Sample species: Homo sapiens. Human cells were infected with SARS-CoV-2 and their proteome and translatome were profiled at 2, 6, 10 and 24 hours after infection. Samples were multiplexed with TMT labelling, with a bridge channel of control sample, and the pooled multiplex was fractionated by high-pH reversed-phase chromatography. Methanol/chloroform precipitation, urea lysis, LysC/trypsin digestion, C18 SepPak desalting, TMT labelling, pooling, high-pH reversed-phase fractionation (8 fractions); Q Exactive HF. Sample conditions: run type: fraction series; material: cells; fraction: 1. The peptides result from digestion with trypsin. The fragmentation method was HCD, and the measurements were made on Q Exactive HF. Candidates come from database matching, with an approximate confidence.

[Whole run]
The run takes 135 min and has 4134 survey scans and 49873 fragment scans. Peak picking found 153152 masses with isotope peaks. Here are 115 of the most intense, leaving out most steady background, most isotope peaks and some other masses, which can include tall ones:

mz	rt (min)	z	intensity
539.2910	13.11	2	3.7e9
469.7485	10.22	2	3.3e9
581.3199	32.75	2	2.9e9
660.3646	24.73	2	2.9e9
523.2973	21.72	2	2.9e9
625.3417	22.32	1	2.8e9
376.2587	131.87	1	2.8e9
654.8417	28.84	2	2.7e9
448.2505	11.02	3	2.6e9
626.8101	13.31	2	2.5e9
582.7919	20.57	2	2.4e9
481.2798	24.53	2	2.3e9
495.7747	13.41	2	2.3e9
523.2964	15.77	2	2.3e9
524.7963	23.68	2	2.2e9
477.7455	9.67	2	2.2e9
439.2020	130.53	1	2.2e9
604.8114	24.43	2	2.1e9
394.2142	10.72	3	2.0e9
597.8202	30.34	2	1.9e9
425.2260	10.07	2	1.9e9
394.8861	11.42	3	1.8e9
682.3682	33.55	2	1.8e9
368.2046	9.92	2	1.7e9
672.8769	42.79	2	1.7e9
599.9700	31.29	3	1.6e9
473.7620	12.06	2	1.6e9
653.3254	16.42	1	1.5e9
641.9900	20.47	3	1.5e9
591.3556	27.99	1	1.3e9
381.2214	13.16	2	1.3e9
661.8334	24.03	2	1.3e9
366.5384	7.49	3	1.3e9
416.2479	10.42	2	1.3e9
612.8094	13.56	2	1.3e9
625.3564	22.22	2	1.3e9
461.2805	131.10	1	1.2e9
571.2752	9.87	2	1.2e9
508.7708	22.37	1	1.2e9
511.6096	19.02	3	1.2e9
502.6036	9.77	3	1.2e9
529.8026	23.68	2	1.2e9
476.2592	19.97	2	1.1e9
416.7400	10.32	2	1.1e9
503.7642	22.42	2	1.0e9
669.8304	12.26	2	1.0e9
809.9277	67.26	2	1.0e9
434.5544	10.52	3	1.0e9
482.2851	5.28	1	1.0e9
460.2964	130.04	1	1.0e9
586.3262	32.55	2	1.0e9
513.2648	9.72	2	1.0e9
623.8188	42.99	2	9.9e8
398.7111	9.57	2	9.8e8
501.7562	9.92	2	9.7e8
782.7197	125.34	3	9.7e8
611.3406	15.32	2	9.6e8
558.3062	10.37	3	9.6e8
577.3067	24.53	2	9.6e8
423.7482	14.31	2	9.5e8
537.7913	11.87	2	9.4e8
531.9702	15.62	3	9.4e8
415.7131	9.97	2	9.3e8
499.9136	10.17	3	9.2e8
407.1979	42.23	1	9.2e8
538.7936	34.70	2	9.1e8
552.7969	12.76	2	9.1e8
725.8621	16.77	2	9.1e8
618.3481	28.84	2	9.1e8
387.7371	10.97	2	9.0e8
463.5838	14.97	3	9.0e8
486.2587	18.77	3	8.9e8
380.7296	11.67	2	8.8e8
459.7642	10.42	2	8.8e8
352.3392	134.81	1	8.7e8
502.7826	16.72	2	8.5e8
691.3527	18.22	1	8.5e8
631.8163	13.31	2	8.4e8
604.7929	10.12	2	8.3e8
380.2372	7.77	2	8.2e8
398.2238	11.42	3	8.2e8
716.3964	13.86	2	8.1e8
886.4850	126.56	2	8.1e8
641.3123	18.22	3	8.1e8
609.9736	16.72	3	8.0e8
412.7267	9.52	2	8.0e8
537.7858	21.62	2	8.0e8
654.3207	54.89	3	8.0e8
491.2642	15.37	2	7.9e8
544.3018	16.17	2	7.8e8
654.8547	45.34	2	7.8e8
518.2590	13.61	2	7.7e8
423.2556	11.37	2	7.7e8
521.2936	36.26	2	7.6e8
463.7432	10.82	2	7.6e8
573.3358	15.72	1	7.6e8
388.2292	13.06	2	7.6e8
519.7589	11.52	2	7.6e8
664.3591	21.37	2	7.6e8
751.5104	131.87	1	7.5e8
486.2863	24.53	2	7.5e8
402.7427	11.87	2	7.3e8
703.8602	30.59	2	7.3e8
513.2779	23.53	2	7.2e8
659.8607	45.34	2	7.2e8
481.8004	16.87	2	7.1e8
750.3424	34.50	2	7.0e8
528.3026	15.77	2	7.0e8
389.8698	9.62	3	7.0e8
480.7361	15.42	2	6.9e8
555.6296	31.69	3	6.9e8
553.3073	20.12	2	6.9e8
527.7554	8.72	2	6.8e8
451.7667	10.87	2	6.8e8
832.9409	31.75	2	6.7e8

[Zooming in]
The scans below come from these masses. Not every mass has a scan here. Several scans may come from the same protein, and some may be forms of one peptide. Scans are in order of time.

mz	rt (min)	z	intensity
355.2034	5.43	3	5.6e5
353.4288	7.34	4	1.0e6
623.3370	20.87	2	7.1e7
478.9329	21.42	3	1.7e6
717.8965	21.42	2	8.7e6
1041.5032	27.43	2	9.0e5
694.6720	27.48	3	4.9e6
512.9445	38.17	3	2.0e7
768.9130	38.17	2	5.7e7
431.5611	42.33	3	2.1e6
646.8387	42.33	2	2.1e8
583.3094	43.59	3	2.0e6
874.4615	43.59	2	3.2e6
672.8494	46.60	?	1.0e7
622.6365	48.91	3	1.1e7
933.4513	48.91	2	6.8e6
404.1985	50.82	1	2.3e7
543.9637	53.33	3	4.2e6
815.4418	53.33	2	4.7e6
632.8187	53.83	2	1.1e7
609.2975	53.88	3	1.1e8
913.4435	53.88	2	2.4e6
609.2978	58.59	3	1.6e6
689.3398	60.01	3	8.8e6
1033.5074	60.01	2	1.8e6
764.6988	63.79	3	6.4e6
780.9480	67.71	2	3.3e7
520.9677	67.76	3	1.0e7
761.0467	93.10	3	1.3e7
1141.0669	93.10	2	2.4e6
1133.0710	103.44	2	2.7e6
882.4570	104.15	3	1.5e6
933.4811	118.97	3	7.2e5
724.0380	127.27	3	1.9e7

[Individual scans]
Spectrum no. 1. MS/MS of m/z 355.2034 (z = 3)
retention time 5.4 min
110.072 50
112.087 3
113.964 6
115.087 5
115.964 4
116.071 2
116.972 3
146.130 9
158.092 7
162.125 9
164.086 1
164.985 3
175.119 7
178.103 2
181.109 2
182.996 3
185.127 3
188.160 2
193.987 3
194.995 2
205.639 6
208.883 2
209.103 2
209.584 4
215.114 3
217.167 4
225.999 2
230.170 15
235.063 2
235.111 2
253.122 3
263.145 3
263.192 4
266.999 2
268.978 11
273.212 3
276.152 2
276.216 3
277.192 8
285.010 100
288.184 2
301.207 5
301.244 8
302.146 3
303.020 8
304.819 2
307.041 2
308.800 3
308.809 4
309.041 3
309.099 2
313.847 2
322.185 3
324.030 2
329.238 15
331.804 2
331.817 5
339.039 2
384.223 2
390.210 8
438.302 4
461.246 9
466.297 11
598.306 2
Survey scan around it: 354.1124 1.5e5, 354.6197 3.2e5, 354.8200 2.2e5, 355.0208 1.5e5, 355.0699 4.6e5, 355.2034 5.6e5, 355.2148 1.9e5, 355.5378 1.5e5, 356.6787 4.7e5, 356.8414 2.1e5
Peptide: [TMT6plex]-VHHAASGR
Assignment confidence: 0.99
Fragment ions: {"110.072": "imm H", "112.087": "imm R-NH3", "158.092": "y1-NH3", "175.119": "y1", "215.114": "y2-NH3", "230.170": "tag ion", "301.244": "a1", "302.146": "y3-NH3", "329.238": "b1", "390.210": "y4", "438.302": "a2", "461.246": "y5", "466.297": "b2", "598.306": "y6"}

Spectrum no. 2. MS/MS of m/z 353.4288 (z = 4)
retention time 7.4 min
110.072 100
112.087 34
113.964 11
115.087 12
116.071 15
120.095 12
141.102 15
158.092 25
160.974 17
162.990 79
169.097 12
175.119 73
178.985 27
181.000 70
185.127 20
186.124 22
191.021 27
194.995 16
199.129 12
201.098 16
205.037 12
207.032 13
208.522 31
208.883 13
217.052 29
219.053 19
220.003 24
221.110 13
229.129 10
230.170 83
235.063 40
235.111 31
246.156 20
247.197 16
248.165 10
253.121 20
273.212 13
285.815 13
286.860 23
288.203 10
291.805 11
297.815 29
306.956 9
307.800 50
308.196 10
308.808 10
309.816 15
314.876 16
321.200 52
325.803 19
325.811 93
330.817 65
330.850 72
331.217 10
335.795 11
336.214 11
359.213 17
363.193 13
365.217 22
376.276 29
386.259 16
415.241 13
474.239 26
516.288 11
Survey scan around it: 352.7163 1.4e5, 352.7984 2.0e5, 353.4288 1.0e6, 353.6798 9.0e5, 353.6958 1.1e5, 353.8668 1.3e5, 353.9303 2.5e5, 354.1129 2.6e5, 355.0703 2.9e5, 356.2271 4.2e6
Peptide: [TMT6plex]-EDPDGEHARR
Assignment confidence: 0.98
Fragment ions: {"110.072": "imm H", "112.087": "imm R-NH3", "158.092": "y1-NH3", "175.119": "y1", "230.170": "tag ion", "331.217": "y2", "359.213": "b1", "363.193": "y6^2+", "474.239": "b2"}

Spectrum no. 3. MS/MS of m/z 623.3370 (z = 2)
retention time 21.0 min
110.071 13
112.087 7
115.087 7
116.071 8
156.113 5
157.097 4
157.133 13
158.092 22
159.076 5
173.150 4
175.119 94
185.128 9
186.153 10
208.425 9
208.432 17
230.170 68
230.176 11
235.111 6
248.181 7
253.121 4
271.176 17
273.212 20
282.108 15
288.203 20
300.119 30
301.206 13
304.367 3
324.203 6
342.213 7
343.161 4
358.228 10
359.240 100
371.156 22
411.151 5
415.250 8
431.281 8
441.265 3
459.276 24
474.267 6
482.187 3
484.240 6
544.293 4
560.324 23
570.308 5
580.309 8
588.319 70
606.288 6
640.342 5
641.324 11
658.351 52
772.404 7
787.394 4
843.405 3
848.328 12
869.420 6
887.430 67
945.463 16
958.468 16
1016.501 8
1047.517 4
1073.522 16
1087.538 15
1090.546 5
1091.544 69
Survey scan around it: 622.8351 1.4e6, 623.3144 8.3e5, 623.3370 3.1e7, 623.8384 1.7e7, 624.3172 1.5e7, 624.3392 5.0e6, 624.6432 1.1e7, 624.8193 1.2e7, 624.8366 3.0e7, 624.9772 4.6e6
Peptide: [TMT6plex]-AGTEPSDAIR
Assignment confidence: 0.99
Fragment ions: {"112.087": "imm R-NH3", "157.133": "internal AI-CO", "158.092": "y1-NH3", "159.076": "internal GT", "175.119": "y1", "185.128": "internal AI", "230.170": "tag ion", "271.176": "y2-NH3", "273.212": "a1", "282.108": "internal PSD-H2O", "288.203": "y2", "300.119": "internal PSD", "301.206": "b1", "342.213": "y3-NH3", "358.228": "b2", "359.240": "y3", "371.156": "internal PSDA", "431.281": "a3", "441.265": "b3-H2O", "459.276": "b3", "474.267": "y4", "484.240": "internal PSDAI", "560.324": "a4", "570.308": "b4-H2O", "588.319": "b4", "640.342": "y6-H2O", "641.324": "y6-NH3", "658.351": "y6", "772.404": "b6", "787.394": "y7", "869.420": "b7-H2O", "887.430": "b7", "945.463": "y9", "958.468": "b8"}

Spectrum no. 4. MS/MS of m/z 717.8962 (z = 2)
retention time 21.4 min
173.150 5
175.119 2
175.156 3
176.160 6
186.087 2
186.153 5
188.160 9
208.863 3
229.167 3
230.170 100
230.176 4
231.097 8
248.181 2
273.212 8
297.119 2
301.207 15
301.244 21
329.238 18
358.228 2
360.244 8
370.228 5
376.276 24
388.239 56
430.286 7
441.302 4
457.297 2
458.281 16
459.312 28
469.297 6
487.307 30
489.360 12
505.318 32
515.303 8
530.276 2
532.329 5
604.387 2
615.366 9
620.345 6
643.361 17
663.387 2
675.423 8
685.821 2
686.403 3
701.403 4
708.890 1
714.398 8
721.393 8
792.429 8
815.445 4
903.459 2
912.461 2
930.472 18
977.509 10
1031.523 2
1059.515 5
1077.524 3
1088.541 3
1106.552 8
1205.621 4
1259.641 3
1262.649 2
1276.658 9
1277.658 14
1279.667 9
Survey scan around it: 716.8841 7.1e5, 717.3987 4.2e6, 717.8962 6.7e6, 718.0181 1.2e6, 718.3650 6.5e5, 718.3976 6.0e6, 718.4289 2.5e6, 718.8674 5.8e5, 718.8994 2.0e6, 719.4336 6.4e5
Peptide: [TMT6plex]-VEGQATDEK[TMT6plex]
Assignment confidence: 0.99
Fragment ions: {"186.087": "internal GQ", "230.170": "tag ion", "301.244": "a1", "329.238": "b1", "376.276": "y1", "430.286": "a2", "458.281": "b2", "487.307": "a3", "505.318": "y2", "515.303": "b3", "615.366": "a4", "620.345": "y3", "643.361": "b4", "686.403": "a5", "708.890": "p-H2O^2+", "714.398": "b5", "721.393": "y4", "792.429": "y5", "815.445": "b6", "903.459": "y6-NH3", "912.461": "b7-H2O", "930.472": "b7", "977.509": "y7", "1031.523": "a8", "1059.515": "b8", "1088.541": "y8-H2O", "1106.552": "y8"}

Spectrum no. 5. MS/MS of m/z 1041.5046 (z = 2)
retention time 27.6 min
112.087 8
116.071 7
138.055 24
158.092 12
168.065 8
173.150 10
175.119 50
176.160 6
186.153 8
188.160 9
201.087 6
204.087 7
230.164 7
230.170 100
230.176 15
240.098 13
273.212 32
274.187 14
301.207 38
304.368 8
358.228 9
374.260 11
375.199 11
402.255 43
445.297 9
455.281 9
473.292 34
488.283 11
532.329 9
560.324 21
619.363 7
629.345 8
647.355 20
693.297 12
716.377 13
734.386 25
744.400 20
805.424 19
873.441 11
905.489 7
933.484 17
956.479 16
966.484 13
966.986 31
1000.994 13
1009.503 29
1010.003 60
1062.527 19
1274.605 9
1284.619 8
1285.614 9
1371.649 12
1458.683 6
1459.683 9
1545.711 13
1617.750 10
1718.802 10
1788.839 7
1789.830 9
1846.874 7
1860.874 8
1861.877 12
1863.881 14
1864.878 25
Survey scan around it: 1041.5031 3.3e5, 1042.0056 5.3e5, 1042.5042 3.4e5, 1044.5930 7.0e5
Peptide: [TMT6plex]-ATASSSAQEM[Oxidation]EQQLAER
Assignment confidence: 0.99
Fragment ions: {"112.087": "imm R-NH3", "158.092": "y1-NH3", "175.119": "y1", "201.087": "internal AE", "230.170": "tag ion", "273.212": "a1", "301.207": "b1", "374.260": "a2", "375.199": "y3", "402.255": "b2", "445.297": "a3", "455.281": "b3-H2O", "473.292": "b3", "488.283": "y4", "532.329": "a4", "560.324": "b4", "619.363": "a5", "629.345": "b5-H2O", "647.355": "b5", "716.377": "b6-H2O", "734.386": "b6", "744.400": "y6", "805.424": "b7", "873.441": "y7", "905.489": "a8", "933.484": "b8", "956.479": "y8-CH4SO", "1009.503": "p-CH4SO^2+", "1010.003": "p-CH4SO^2+ 13C", "1062.527": "b9", "1274.605": "b11-CH4SO", "1284.619": "y11-CH4SO", "1285.614": "y11-CH4SO 13C", "1371.649": "y12-CH4SO", "1458.683": "y13-CH4SO", "1459.683": "y13-CH4SO 13C", "1545.711": "y14-CH4SO"}

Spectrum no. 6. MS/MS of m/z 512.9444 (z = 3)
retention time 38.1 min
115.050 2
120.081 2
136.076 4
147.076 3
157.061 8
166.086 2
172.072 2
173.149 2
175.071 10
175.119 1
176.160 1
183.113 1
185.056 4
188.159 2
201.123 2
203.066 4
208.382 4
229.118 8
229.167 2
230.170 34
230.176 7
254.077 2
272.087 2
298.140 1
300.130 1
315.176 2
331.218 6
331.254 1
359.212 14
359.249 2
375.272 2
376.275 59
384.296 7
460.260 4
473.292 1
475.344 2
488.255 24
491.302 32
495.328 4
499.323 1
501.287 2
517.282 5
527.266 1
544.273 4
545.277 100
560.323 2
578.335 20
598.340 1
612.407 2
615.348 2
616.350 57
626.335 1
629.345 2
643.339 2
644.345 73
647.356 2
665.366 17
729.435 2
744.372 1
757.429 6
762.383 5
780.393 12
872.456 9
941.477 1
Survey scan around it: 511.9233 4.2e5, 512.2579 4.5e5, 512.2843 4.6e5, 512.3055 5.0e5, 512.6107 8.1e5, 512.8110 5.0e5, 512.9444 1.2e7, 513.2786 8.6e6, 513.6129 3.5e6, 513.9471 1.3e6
Peptide: [TMT6plex]-EEGVIDSSDK[TMT6plex]
Assignment confidence: 0.99
Fragment ions: {"147.076": "internal SS-CO", "157.061": "internal SS-H2O", "175.071": "internal SS", "185.056": "internal DS-H2O", "201.123": "internal ID-CO", "203.066": "internal DS", "229.118": "internal ID", "230.170": "tag ion", "331.218": "a1", "359.212": "b1", "359.249": "y1-NH3", "376.275": "y1", "460.260": "a2", "473.292": "y2-H2O", "488.255": "b2", "491.302": "y2", "517.282": "a3", "527.266": "b3-H2O", "545.277": "b3", "560.323": "y3-H2O", "578.335": "y3", "616.350": "a4", "626.335": "b4-H2O", "644.345": "b4", "647.356": "y4-H2O", "665.366": "y4", "729.435": "a5", "757.429": "b5", "762.383": "y5-H2O", "780.393": "y5", "872.456": "b6", "941.477": "b7-H2O"}

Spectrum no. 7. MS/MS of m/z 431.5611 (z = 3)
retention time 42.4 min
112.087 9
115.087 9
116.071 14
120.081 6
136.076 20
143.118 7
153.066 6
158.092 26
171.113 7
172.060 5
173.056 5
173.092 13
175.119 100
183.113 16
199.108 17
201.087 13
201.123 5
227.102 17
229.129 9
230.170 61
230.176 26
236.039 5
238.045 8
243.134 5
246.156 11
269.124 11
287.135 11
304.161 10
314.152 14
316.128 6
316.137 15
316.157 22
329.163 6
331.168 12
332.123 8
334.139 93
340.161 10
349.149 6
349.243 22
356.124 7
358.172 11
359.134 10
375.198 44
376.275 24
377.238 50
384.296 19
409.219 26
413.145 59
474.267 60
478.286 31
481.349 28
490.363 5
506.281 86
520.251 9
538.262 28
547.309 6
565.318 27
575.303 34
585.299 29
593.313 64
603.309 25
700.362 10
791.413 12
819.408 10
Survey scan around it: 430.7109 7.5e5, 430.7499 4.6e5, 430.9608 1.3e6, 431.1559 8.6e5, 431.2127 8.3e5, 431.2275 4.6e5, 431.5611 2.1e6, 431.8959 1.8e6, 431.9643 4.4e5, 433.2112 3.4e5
Peptide: [TMT6plex]-FESPEVAER
Assignment confidence: 0.99
Fragment ions: {"112.087": "imm R-NH3", "120.081": "imm F", "143.118": "internal VA-CO", "158.092": "y1-NH3", "171.113": "internal VA", "173.092": "internal AE-CO", "175.119": "y1", "199.108": "internal PE-CO", "201.087": "internal AE", "227.102": "internal PE", "230.170": "tag ion", "287.135": "y2-NH3", "304.161": "y2", "349.243": "a1", "358.172": "y3-NH3", "375.198": "y3", "377.238": "b1", "474.267": "y4", "478.286": "a2", "506.281": "b2", "565.318": "a3", "575.303": "b3-H2O", "585.299": "y5-H2O", "593.313": "b3", "603.309": "y5", "700.362": "y6", "791.413": "a5", "819.408": "b5"}

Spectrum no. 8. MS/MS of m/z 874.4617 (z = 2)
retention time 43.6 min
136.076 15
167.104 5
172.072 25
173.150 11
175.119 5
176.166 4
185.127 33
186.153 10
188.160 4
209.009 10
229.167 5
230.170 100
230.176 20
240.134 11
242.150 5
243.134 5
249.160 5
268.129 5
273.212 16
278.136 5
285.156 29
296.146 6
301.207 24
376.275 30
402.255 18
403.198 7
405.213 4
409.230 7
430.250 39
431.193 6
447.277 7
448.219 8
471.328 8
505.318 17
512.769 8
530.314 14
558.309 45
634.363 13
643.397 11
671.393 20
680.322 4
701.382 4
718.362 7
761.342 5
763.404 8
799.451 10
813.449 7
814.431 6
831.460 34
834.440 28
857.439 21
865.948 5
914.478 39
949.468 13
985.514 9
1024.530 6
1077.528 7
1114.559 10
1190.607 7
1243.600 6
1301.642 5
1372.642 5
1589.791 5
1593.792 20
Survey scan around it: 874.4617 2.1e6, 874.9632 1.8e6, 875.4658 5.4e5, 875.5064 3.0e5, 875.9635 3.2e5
Peptide: [TMT6plex]-AEQLQDAEEEK[TMT6plex]
Assignment confidence: 0.99
Fragment ions: {"230.170": "tag ion", "242.150": "internal QL", "273.212": "a1", "301.207": "b1", "376.275": "y1", "402.255": "a2", "430.250": "b2", "505.318": "y2", "530.314": "a3", "558.309": "b3", "634.363": "y3", "643.397": "a4", "671.393": "b4", "763.404": "y4", "799.451": "b5", "834.440": "y5", "865.948": "p-NH3^2+", "914.478": "b6", "949.468": "y6", "985.514": "b7", "1077.528": "y7", "1114.559": "b8", "1190.607": "y8", "1243.600": "b9", "1301.642": "y9-NH3", "1372.642": "b10"}

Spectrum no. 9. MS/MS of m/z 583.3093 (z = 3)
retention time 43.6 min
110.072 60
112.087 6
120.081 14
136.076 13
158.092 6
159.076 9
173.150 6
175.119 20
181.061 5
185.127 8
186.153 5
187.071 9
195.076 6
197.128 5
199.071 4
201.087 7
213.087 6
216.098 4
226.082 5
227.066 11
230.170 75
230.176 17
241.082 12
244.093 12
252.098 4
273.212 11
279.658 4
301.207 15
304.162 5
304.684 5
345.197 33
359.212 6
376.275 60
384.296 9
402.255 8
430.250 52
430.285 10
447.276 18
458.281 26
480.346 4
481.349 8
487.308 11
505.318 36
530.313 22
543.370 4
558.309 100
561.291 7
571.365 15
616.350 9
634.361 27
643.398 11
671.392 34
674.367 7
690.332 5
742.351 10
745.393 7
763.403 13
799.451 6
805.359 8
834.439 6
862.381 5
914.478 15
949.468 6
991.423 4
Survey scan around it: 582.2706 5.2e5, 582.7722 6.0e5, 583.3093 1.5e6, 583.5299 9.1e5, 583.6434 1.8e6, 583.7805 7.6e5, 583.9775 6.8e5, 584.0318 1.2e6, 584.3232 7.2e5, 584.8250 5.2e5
The same neutral mass as scan 8, at another charge and at about the same time. Shared peaks include that scan's b5, b6, y1, y2, y3, y4, y5 and y6.
Peptide: [TMT6plex]-AEQLQDAEEEK[TMT6plex]
Assignment confidence: 0.99
Fragment ions: {"159.076": "internal DA-CO", "187.071": "internal DA", "201.087": "internal AE", "216.098": "internal QD-CO", "230.170": "tag ion", "244.093": "internal QD", "273.212": "a1", "301.207": "b1", "376.275": "y1", "402.255": "a2", "430.250": "b2", "487.308": "y2-H2O", "505.318": "y2", "530.313": "a3", "558.309": "b3", "616.350": "y3-H2O", "634.361": "y3", "643.398": "a4", "671.392": "b4", "745.393": "y4-H2O", "763.403": "y4", "799.451": "b5", "834.439": "y5", "914.478": "b6", "949.468": "y6"}

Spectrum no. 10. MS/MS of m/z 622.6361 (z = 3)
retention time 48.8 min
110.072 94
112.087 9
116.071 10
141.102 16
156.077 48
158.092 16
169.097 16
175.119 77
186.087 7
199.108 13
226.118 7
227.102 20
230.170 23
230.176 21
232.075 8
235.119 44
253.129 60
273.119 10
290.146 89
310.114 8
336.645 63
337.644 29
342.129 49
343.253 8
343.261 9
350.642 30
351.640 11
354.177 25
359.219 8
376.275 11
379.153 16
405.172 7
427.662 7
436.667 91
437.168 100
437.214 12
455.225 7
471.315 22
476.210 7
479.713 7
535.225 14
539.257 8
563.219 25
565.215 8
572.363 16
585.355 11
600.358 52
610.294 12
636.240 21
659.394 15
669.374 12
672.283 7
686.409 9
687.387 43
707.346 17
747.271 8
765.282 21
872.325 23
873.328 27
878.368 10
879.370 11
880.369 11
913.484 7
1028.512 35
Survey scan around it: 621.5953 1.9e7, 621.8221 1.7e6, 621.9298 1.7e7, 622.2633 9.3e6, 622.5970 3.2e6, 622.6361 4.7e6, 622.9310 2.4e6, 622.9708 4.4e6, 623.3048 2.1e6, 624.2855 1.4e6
Peptide: [TMT6plex]-LQESPEDMPAGQTPH
Assignment confidence: 0.99
Fragment ions: {"110.072": "imm H", "156.077": "y1", "226.118": "internal PAG", "230.170": "tag ion", "235.119": "y2-H2O", "253.129": "y2", "342.129": "internal PED", "343.253": "b1", "354.177": "y3", "455.225": "internal PAGQT", "471.315": "b2", "539.257": "y5", "572.363": "a3", "600.358": "b3", "610.294": "y6", "659.394": "a4", "669.374": "b4-H2O", "687.387": "b4", "707.346": "y7", "913.484": "b6", "1028.512": "b7"}

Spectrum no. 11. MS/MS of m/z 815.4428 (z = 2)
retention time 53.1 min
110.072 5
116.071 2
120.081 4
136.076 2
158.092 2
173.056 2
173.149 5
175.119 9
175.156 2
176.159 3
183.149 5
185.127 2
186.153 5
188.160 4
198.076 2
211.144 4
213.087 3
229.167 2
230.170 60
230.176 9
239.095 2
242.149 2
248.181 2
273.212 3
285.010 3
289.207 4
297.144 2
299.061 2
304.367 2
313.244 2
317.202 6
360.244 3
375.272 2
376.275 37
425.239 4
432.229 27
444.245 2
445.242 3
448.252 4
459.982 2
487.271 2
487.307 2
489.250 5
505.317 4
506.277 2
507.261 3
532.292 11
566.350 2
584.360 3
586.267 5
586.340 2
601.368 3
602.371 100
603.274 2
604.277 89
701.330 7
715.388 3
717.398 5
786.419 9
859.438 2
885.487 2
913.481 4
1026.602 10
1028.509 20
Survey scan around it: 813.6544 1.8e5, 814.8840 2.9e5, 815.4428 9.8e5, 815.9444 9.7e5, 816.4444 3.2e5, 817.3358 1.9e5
Peptide: [TMT6plex]-SDGDPIVDPEK[TMT6plex]
Assignment confidence: 0.99
Fragment ions: {"173.056": "internal DG", "183.149": "internal PI-CO", "211.144": "internal PI", "213.087": "internal DP", "230.170": "tag ion", "289.207": "a1", "317.202": "b1", "376.275": "y1", "425.239": "internal DPIV", "432.229": "b2", "487.307": "y2-H2O", "489.250": "b3", "505.317": "y2", "584.360": "y3-H2O", "586.267": "b4-H2O", "602.371": "y3", "604.277": "b4", "701.330": "b5", "717.398": "y4", "885.487": "a7", "913.481": "b7", "1026.602": "y7", "1028.509": "b8"}

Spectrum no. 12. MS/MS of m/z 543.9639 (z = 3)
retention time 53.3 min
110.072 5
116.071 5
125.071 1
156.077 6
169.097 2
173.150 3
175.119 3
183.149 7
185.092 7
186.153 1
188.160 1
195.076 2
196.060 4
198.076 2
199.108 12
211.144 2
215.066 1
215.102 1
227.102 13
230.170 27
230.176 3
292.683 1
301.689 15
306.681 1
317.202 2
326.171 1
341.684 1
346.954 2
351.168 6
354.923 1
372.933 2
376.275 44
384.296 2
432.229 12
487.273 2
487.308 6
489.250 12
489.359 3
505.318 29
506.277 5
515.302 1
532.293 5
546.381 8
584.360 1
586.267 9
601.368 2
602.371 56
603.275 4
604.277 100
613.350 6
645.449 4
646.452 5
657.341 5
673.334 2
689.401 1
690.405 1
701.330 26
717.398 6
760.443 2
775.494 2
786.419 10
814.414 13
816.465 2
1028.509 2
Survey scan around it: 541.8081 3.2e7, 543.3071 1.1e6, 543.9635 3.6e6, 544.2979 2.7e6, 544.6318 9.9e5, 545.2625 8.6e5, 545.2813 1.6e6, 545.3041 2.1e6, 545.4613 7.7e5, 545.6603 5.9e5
Same neutral mass as scan 11, at another charge and at about the same time. Shared peaks include that scan's b3, b4, b5, b8, y1, y2, y3 and y4.
Peptide: [TMT6plex]-SDGDPIVDPEK[TMT6plex]
Assignment confidence: 0.99
Fragment ions: {"183.149": "internal PI-CO", "199.108": "internal PE-CO", "211.144": "internal PI", "215.102": "internal VD", "227.102": "internal PE", "230.170": "tag ion", "292.683": "y3-H2O^2+", "301.689": "y3^2+", "317.202": "b1", "326.171": "internal DPI", "376.275": "y1", "432.229": "b2", "487.308": "y2-H2O", "489.250": "b3", "505.318": "y2", "584.360": "y3-H2O", "586.267": "b4-H2O", "602.371": "y3", "604.277": "b4", "657.341": "y10^2+", "673.334": "a5", "701.330": "b5", "717.398": "y4", "786.419": "a6", "814.414": "b6", "816.465": "y5", "1028.509": "b8"}

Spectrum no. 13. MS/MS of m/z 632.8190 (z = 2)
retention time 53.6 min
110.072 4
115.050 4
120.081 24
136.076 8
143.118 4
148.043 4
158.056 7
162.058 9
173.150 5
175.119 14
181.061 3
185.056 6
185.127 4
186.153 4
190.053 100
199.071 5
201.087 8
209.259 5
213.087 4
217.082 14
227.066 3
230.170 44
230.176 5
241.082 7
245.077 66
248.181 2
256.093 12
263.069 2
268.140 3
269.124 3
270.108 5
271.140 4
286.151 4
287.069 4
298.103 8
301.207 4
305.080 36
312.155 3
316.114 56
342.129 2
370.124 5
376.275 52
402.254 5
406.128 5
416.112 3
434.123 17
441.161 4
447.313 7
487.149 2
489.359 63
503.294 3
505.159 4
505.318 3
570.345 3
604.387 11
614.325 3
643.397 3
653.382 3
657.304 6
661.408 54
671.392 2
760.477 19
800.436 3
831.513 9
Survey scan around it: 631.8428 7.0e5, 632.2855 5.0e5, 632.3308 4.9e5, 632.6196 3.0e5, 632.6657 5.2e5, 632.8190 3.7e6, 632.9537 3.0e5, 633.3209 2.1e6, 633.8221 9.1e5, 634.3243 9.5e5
Peptide: [Acetyl]-M[Oxidation]DEAVGDLK[TMT6plex]
Assignment confidence: 0.99
Fragment ions: {"162.058": "a1", "190.053": "b1", "201.087": "internal EA", "217.082": "internal DE-CO", "227.066": "internal DE-H2O", "230.170": "tag ion", "241.082": "b2-CH4SO", "245.077": "internal DE", "287.069": "b2-H2O", "298.103": "internal DEA-H2O", "305.080": "b2", "316.114": "internal DEA", "370.124": "b3-CH4SO", "376.275": "y1", "406.128": "a3", "416.112": "b3-H2O", "434.123": "b3", "441.161": "b4-CH4SO", "487.149": "b4-H2O", "489.359": "y2", "505.159": "b4", "604.387": "y3", "643.397": "y4-H2O", "661.408": "y4", "760.477": "y5", "831.513": "y6"}

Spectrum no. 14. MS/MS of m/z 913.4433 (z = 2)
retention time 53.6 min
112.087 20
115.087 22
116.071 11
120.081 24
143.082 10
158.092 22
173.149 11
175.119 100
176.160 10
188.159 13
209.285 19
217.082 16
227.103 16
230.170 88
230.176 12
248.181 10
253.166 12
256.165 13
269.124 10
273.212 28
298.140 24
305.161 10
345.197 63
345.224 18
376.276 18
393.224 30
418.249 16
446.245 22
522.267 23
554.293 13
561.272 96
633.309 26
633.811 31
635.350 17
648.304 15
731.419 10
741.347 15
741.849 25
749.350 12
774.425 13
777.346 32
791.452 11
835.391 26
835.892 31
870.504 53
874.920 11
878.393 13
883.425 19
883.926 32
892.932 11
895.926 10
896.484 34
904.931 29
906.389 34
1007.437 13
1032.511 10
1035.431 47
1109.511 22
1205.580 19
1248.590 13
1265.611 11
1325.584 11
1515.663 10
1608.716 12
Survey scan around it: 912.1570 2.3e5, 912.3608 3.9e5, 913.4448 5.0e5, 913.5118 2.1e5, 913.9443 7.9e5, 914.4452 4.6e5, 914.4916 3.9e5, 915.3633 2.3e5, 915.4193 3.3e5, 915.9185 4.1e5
Peptide: [TMT6plex]-DTDSEEEIREAFR
Assignment confidence: 0.99
Fragment ions: {"112.087": "imm R-NH3", "120.081": "imm F", "158.092": "y1-NH3", "175.119": "y1", "217.082": "internal TD", "230.170": "tag ion", "305.161": "y2-NH3", "345.197": "b1", "393.224": "y3", "418.249": "a2", "446.245": "b2", "522.267": "y4", "561.272": "b3", "633.309": "y10^2+", "633.811": "y10^2+ 13C", "648.304": "b4", "741.347": "y12^2+", "741.849": "y12^2+ 13C", "749.350": "a5", "774.425": "y6-NH3", "777.346": "b5", "791.452": "y6", "878.393": "a6", "904.931": "p-NH3^2+", "906.389": "b6", "1007.437": "a7", "1032.511": "y8-NH3", "1035.431": "b7", "1248.590": "y10-NH3", "1265.611": "y10"}

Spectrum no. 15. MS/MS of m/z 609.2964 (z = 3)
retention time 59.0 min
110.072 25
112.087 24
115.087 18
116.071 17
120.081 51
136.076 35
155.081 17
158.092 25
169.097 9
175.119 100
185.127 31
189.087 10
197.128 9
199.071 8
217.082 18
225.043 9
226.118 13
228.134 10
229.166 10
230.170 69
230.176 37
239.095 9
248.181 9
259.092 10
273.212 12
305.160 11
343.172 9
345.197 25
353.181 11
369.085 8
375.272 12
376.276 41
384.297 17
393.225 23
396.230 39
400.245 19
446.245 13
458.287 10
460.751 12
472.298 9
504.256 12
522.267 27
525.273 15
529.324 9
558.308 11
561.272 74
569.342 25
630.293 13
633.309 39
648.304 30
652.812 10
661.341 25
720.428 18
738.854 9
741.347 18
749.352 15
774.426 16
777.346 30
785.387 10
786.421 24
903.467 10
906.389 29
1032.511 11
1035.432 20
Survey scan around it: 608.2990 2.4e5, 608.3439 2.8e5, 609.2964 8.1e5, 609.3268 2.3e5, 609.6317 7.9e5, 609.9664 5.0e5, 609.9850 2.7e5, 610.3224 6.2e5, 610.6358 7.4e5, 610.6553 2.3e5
The same neutral mass as scan 14, in a different charge state, but 5 min later. Recurring here: that scan's b5, b6, b7, y1, y3, y4, y10^2+ and y12^2+.
Peptide: [TMT6plex]-DTDSEEEIREAFR
Assignment confidence: 0.99
Fragment ions: {"112.087": "imm R-NH3", "120.081": "imm F", "158.092": "y1-NH3", "175.119": "y1", "189.087": "internal TD-CO", "199.071": "internal TD-H2O", "217.082": "internal TD", "230.170": "tag ion", "259.092": "internal EE", "305.160": "y2-NH3", "345.197": "b1", "393.225": "y3", "396.230": "y6^2+", "446.245": "b2", "460.751": "y7^2+", "504.256": "y4-H2O", "522.267": "y4", "525.273": "y8^2+", "561.272": "b3", "630.293": "b4-H2O", "633.309": "y10^2+", "648.304": "b4", "652.812": "b9^2+", "661.341": "y5-NH3", "741.347": "y12^2+", "749.352": "a5", "774.426": "y6-NH3", "777.346": "b5", "903.467": "y7-NH3", "906.389": "b6", "1032.511": "y8-NH3", "1035.432": "b7"}

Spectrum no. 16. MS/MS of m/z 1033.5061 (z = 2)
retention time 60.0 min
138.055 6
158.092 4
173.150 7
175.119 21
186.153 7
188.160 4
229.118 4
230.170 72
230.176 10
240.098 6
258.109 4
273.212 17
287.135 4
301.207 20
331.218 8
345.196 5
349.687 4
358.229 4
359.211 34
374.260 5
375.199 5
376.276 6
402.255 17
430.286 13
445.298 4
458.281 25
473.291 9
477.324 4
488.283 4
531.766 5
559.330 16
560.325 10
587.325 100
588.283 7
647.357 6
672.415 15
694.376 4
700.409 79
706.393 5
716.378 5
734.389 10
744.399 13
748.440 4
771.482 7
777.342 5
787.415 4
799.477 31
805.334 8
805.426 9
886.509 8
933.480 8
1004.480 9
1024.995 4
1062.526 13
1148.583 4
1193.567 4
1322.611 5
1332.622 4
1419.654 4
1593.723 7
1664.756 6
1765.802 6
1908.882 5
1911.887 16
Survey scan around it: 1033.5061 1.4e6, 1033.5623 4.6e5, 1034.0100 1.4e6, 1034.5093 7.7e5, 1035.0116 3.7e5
Compared with scan 5, this peptide measures about 16.00 Da lighter. Recurring here: scan 5's b6, b7, b8, b9, y1, y3, y4 and y6.
Peptide: [TMT6plex]-ATASSSAQEMEQQLAER
Assignment confidence: 0.99
Fragment ions: {"158.092": "y1-NH3", "175.119": "y1", "230.170": "tag ion", "273.212": "a1", "287.135": "y2-NH3", "301.207": "b1", "374.260": "a2", "375.199": "y3", "402.255": "b2", "445.298": "a3", "473.291": "b3", "488.283": "y4", "560.325": "b4", "647.357": "b5", "706.393": "a6", "716.378": "b6-H2O", "734.389": "b6", "744.399": "y6", "787.415": "b7-H2O", "805.426": "b7", "933.480": "b8", "1004.480": "y8", "1024.995": "p-NH3^2+", "1062.526": "b9", "1193.567": "b10", "1322.611": "b11", "1332.622": "y11", "1419.654": "y12", "1593.723": "y14", "1664.756": "y15", "1765.802": "y16"}

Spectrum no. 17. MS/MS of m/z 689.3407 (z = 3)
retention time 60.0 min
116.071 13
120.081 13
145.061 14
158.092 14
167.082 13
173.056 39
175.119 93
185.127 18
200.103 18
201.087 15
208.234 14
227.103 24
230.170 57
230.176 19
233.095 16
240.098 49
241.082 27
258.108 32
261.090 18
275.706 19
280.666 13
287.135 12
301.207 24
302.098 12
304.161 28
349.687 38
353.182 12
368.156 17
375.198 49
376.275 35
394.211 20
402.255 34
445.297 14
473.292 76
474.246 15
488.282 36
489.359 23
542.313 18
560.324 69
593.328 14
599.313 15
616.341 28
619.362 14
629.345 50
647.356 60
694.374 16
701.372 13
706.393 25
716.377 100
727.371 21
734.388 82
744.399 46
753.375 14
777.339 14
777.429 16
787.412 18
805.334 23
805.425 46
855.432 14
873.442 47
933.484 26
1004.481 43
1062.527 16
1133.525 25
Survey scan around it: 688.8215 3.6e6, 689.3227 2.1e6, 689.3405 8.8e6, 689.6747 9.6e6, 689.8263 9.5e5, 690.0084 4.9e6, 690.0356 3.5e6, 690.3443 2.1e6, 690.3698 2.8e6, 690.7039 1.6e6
The same neutral mass as scan 16, at another charge and at about the same time. Shared peaks include scan 16's b7, b8, b9, y1, y3, y4, y6 and y8.
Peptide: [TMT6plex]-ATASSSAQEMEQQLAER
Assignment confidence: 0.99
Fragment ions: {"158.092": "y1-NH3", "175.119": "y1", "185.127": "internal LA", "200.103": "internal AQ", "201.087": "internal AE", "230.170": "tag ion", "233.095": "internal EM-CO", "240.098": "internal QE-H2O", "258.108": "internal QE", "261.090": "internal EM", "287.135": "y2-NH3", "301.207": "b1", "304.161": "y2", "375.198": "y3", "402.255": "b2", "445.297": "a3", "473.292": "b3", "488.282": "y4", "542.313": "b4-H2O", "560.324": "b4", "599.313": "y5-NH3", "616.341": "y5", "619.362": "a5", "629.345": "b5-H2O", "647.356": "b5", "706.393": "a6", "716.377": "b6-H2O", "727.371": "y6-NH3", "734.388": "b6", "744.399": "y6", "777.429": "a7", "787.412": "b7-H2O", "805.425": "b7", "855.432": "y7-H2O", "873.442": "y7", "933.484": "b8", "1004.481": "y8", "1062.527": "b9", "1133.525": "y9"}

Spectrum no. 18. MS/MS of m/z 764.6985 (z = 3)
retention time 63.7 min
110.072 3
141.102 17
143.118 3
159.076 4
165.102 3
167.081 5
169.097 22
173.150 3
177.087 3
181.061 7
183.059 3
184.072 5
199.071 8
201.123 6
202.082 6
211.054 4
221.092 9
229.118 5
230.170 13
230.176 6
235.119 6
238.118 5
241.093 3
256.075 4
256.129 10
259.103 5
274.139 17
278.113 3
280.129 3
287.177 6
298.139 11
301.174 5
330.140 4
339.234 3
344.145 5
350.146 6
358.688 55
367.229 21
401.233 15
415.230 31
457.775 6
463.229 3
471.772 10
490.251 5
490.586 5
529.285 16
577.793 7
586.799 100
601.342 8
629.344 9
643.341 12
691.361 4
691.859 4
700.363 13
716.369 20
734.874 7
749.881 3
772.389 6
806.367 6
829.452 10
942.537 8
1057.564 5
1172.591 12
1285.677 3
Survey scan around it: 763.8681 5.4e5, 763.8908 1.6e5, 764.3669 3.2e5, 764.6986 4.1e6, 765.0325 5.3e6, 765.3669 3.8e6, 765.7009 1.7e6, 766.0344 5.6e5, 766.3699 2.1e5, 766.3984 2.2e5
Peptide: no peptide assigned

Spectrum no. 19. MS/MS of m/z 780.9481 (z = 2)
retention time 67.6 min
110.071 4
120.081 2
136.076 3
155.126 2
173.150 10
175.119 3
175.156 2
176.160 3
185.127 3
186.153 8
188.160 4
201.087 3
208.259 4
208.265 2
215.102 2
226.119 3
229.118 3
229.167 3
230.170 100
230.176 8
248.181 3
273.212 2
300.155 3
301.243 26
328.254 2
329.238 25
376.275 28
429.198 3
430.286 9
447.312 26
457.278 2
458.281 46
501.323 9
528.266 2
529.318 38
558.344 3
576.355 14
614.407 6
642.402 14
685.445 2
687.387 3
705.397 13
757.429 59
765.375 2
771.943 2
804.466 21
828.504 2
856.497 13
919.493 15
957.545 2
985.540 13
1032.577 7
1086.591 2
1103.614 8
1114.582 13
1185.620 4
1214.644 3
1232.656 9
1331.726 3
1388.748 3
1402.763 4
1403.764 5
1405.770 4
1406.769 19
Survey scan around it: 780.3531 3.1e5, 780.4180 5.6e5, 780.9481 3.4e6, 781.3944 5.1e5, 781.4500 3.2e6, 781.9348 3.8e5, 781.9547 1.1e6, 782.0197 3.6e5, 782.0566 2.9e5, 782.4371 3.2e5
Peptide: [TMT6plex]-VEAIDVEEAK[TMT6plex]
Assignment confidence: 0.99
Fragment ions: {"185.127": "internal AI", "201.087": "internal EA", "215.102": "internal DV", "229.118": "internal ID", "230.170": "tag ion", "300.155": "internal AID", "301.243": "a1", "329.238": "b1", "376.275": "y1", "429.198": "internal EAID", "430.286": "a2", "447.312": "y2", "458.281": "b2", "501.323": "a3", "529.318": "b3", "558.344": "y3-H2O", "576.355": "y3", "614.407": "a4", "642.402": "b4", "687.387": "y4-H2O", "705.397": "y4", "757.429": "b5", "771.943": "p-H2O^2+", "804.466": "y5", "828.504": "a6", "856.497": "b6", "919.493": "y6", "957.545": "a7", "985.540": "b7", "1032.577": "y7", "1086.591": "y8-NH3", "1103.614": "y8", "1114.582": "b8", "1185.620": "b9", "1214.644": "y9-H2O", "1232.656": "y9"}

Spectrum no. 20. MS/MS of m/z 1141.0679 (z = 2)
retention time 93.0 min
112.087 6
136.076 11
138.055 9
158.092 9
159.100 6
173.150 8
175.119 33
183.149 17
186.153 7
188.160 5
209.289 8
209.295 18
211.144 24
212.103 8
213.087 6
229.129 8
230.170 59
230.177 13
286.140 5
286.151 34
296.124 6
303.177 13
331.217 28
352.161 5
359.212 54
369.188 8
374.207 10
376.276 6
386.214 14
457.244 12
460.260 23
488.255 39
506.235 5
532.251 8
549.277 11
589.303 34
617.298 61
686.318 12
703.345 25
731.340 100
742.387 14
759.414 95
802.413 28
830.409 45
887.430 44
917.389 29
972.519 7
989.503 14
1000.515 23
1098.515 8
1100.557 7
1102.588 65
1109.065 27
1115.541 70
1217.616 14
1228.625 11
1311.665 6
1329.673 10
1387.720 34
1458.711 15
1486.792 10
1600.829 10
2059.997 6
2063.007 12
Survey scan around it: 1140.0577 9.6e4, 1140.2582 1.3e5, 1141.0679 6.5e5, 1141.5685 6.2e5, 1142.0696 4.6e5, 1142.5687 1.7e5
Peptide: [TMT6plex]-EEENVGIDITEPLYM[Oxidation]QR
Assignment confidence: 0.99
Fragment ions: {"112.087": "imm R-NH3", "136.076": "imm Y", "158.092": "y1-NH3", "175.119": "y1", "183.149": "internal PL-CO", "211.144": "internal PL", "230.170": "tag ion", "286.140": "internal GID", "286.151": "y2-NH3", "303.177": "y2", "331.217": "a1", "359.212": "b1", "374.207": "internal PLY", "386.214": "y3-CH4SO", "460.260": "a2", "488.255": "b2", "549.277": "y4-CH4SO", "589.303": "a3", "617.298": "b3", "703.345": "a4", "731.340": "b4", "759.414": "y6-CH4SO", "802.413": "a5", "830.409": "b5", "887.430": "b6", "972.519": "a7", "989.503": "y8-CH4SO", "1000.515": "b7", "1098.515": "b8-NH3", "1102.588": "y9-CH4SO", "1109.065": "p-CH4SO^2+", "1115.541": "b8", "1217.616": "y10-CH4SO", "1228.625": "b9", "1311.665": "b10-H2O", "1329.673": "b10", "1387.720": "y12-CH4SO", "1458.711": "b11", "1486.792": "y13-CH4SO", "1600.829": "y14-CH4SO"}

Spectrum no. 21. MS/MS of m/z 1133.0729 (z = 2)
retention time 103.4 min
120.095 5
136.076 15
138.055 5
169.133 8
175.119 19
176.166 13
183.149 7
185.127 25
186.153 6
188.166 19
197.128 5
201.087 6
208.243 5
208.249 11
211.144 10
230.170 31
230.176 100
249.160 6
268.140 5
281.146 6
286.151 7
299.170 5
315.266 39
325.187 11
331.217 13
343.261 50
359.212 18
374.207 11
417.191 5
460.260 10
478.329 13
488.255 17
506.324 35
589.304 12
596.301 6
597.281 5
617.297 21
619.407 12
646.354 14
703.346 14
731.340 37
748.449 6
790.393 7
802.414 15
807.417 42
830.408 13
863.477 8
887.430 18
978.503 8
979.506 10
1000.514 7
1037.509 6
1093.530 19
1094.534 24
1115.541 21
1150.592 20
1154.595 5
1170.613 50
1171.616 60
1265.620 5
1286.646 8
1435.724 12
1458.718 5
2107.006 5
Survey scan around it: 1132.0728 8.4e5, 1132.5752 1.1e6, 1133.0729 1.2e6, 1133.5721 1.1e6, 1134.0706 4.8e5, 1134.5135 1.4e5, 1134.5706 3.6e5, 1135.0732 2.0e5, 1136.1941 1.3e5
Against scan 20, the neutral mass is about 15.99 Da lighter. The peaks in common include that scan's b3, b4, b5, b6, b7, b8, b11 and y1.
Peptide: [TMT6plex]-EEENVGIDITEPLYMQR
Assignment confidence: 0.99
Fragment ions: {"136.076": "imm Y", "175.119": "y1", "230.170": "tag ion", "286.151": "y2-NH3", "331.217": "a1", "359.212": "b1", "374.207": "internal PLY", "417.191": "y3-NH3", "460.260": "a2", "488.255": "b2", "589.304": "a3", "597.281": "y4", "617.297": "b3", "703.346": "a4", "731.340": "b4", "790.393": "y6-NH3", "802.414": "a5", "807.417": "y6", "830.408": "b5", "887.430": "b6", "1000.514": "b7", "1037.509": "y8", "1115.541": "b8", "1150.592": "y9", "1265.620": "y10", "1435.724": "y12", "1458.718": "b11"}

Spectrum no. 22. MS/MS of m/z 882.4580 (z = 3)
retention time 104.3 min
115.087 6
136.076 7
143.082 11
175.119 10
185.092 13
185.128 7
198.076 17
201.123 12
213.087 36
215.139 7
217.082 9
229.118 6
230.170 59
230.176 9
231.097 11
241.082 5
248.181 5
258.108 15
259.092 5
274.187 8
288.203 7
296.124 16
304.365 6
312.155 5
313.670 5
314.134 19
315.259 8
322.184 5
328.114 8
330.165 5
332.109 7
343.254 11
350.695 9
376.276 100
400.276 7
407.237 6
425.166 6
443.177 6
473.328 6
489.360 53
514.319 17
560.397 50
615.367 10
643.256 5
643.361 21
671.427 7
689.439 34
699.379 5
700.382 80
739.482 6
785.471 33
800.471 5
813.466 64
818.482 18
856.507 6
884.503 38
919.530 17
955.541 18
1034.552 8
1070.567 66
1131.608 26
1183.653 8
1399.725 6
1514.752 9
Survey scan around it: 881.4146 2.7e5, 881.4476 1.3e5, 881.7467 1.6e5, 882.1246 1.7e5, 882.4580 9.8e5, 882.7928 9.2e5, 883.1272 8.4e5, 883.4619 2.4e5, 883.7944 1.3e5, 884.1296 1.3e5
Peptide: [TMT6plex]-IGNEGLAADLTDDPDTEEALK[TMT6plex]
Assignment confidence: 0.99
Fragment ions: {"115.087": "internal AA-CO", "143.082": "internal AA", "185.092": "internal DP-CO", "185.128": "internal LA", "201.123": "internal DL-CO", "213.087": "internal DP", "215.139": "internal LT", "217.082": "internal TD", "229.118": "internal DL", "230.170": "tag ion", "231.097": "internal TE", "241.082": "internal EE-H2O", "258.108": "internal AAD", "259.092": "internal EE", "296.124": "internal PDT-H2O", "312.155": "internal DLT-H2O", "314.134": "internal PDT", "315.259": "a1", "328.114": "internal DDP", "330.165": "internal DLT", "332.109": "internal TDD", "343.254": "b1", "376.276": "y1", "400.276": "b2", "443.177": "internal PDTE", "489.360": "y2", "514.319": "b3", "560.397": "y3", "615.367": "a4", "643.256": "internal PDTEEA", "643.361": "b4", "671.427": "y4-H2O", "689.439": "y4", "700.382": "b5", "785.471": "a6", "800.471": "y5-H2O", "813.466": "b6", "818.482": "y5", "856.507": "a7", "884.503": "b7", "919.530": "y6", "955.541": "b8", "1034.552": "y7", "1070.567": "b9", "1131.608": "y8", "1183.653": "b10", "1399.725": "b12", "1514.752": "b13"}

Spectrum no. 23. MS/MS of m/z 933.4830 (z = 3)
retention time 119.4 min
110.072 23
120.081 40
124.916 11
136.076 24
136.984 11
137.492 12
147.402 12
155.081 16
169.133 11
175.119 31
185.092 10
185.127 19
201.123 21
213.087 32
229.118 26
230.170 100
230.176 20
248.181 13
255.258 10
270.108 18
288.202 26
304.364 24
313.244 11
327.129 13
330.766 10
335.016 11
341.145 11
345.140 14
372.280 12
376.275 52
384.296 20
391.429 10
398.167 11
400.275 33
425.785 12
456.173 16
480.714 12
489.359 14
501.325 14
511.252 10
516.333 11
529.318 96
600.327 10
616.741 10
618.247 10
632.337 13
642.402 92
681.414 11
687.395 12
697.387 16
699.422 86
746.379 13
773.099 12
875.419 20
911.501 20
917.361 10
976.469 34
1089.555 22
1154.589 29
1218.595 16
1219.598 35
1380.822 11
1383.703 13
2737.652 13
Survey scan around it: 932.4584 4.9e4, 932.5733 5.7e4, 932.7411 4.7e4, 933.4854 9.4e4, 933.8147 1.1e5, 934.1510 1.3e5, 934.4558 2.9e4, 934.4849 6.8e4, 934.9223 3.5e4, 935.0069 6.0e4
Peptide: [TMT6plex]-AVEIGPDQDLDVVEITENSQELR
Assignment confidence: 0.99
Fragment ions: {"155.081": "internal GP", "175.119": "y1", "185.092": "internal PD-CO", "201.123": "internal VE-CO", "213.087": "internal PD", "229.118": "internal VE", "230.170": "tag ion", "270.108": "internal GPD", "288.202": "y2", "327.129": "internal TEN-H2O", "341.145": "internal PDQ", "345.140": "internal TEN", "372.280": "a2", "398.167": "internal GPDQ", "400.275": "b2", "456.173": "internal PDQD", "501.325": "a3", "529.318": "b3", "632.337": "y5", "642.402": "b4", "681.414": "b5-H2O", "699.422": "b5", "746.379": "y6", "875.419": "y7", "911.501": "b7", "976.469": "y8", "1089.555": "y9", "1154.589": "b9", "1218.595": "y10"}

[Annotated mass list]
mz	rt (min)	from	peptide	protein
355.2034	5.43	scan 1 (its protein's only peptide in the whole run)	[TMT6plex]-VHHAASGR	GALM (rests on one peptide)
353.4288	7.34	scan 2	[TMT6plex]-EDPDGEHARR	HNRNPM
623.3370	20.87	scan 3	[TMT6plex]-AGTEPSDAIR	TRIP13
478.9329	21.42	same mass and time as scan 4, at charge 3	[TMT6plex]-VEGQATDEK[TMT6plex]	SMARCC2
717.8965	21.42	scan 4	[TMT6plex]-VEGQATDEK[TMT6plex]	SMARCC2
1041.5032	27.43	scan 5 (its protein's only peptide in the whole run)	[TMT6plex]-ATASSSAQEM[Oxidation]EQQLAER	COPS7B (rests on one peptide)
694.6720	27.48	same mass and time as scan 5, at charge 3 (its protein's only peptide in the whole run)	[TMT6plex]-ATASSSAQEM[Oxidation]EQQLAER	COPS7B (rests on one peptide)
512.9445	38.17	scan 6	[TMT6plex]-EEGVIDSSDK[TMT6plex]	EIF5
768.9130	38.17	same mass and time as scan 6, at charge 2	[TMT6plex]-EEGVIDSSDK[TMT6plex]	EIF5
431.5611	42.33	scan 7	[TMT6plex]-FESPEVAER	HNRNPM
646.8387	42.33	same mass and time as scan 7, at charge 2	[TMT6plex]-FESPEVAER	HNRNPM
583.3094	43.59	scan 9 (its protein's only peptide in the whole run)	[TMT6plex]-AEQLQDAEEEK[TMT6plex]	TMX4 (rests on one peptide)
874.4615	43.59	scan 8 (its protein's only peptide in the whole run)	[TMT6plex]-AEQLQDAEEEK[TMT6plex]	TMX4 (rests on one peptide)
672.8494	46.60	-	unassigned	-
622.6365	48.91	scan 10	[TMT6plex]-LQESPEDMPAGQTPH	MCM4
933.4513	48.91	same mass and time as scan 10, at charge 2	[TMT6plex]-LQESPEDMPAGQTPH	MCM4
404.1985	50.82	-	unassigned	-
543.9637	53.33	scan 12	[TMT6plex]-SDGDPIVDPEK[TMT6plex]	SMARCC2
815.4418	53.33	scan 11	[TMT6plex]-SDGDPIVDPEK[TMT6plex]	SMARCC2
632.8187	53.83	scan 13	[Acetyl]-M[Oxidation]DEAVGDLK[TMT6plex]	TRIP13
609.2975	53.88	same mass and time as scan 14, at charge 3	[TMT6plex]-DTDSEEEIREAFR	CALM1
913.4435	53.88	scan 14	[TMT6plex]-DTDSEEEIREAFR	CALM1
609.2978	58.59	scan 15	[TMT6plex]-DTDSEEEIREAFR	CALM1
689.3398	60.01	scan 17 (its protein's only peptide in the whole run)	[TMT6plex]-ATASSSAQEMEQQLAER	COPS7B (rests on one peptide)
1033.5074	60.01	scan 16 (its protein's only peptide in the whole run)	[TMT6plex]-ATASSSAQEMEQQLAER	COPS7B (rests on one peptide)
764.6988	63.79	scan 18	unassigned	-
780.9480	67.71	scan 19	[TMT6plex]-VEAIDVEEAK[TMT6plex]	MCM4
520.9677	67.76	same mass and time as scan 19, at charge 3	[TMT6plex]-VEAIDVEEAK[TMT6plex]	MCM4
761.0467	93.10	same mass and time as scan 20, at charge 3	[TMT6plex]-EEENVGIDITEPLYM[Oxidation]QR	MCM4
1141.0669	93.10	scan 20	[TMT6plex]-EEENVGIDITEPLYM[Oxidation]QR	MCM4
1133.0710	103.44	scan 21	[TMT6plex]-EEENVGIDITEPLYMQR	MCM4
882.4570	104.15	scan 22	[TMT6plex]-IGNEGLAADLTDDPDTEEALK[TMT6plex]	STRN3
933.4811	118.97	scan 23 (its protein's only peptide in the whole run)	[TMT6plex]-AVEIGPDQDLDVVEITENSQELR	TMPRSS4 (rests on one peptide)
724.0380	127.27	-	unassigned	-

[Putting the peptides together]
- Scans 2 and 7: 2 peptides of Heterogeneous nuclear ribonucleoprotein M (HNRNPM, P52272). These scans cover residues 146-155 and 699-707 of its 730 residues.
- Scans 3 and 13: 2 peptides of Pachytene checkpoint protein 2 homolog (TRIP13, Q15645). These scans cover residues 1-9 and 266-275 of its 432 residues.
- Scans 4, 11 and 12: 2 peptides of SWI/SNF complex subunit SMARCC2 (SMARCC2, Q8TAQ2). These scans cover residues 761-769 and 813-823 of its 1214 residues.
- Scans 10, 19, 20 and 21: 3 peptides of DNA replication licensing factor MCM4 (MCM4, P33991). These scans cover residues 180-196, 354-368 and 753-762 of its 863 residues.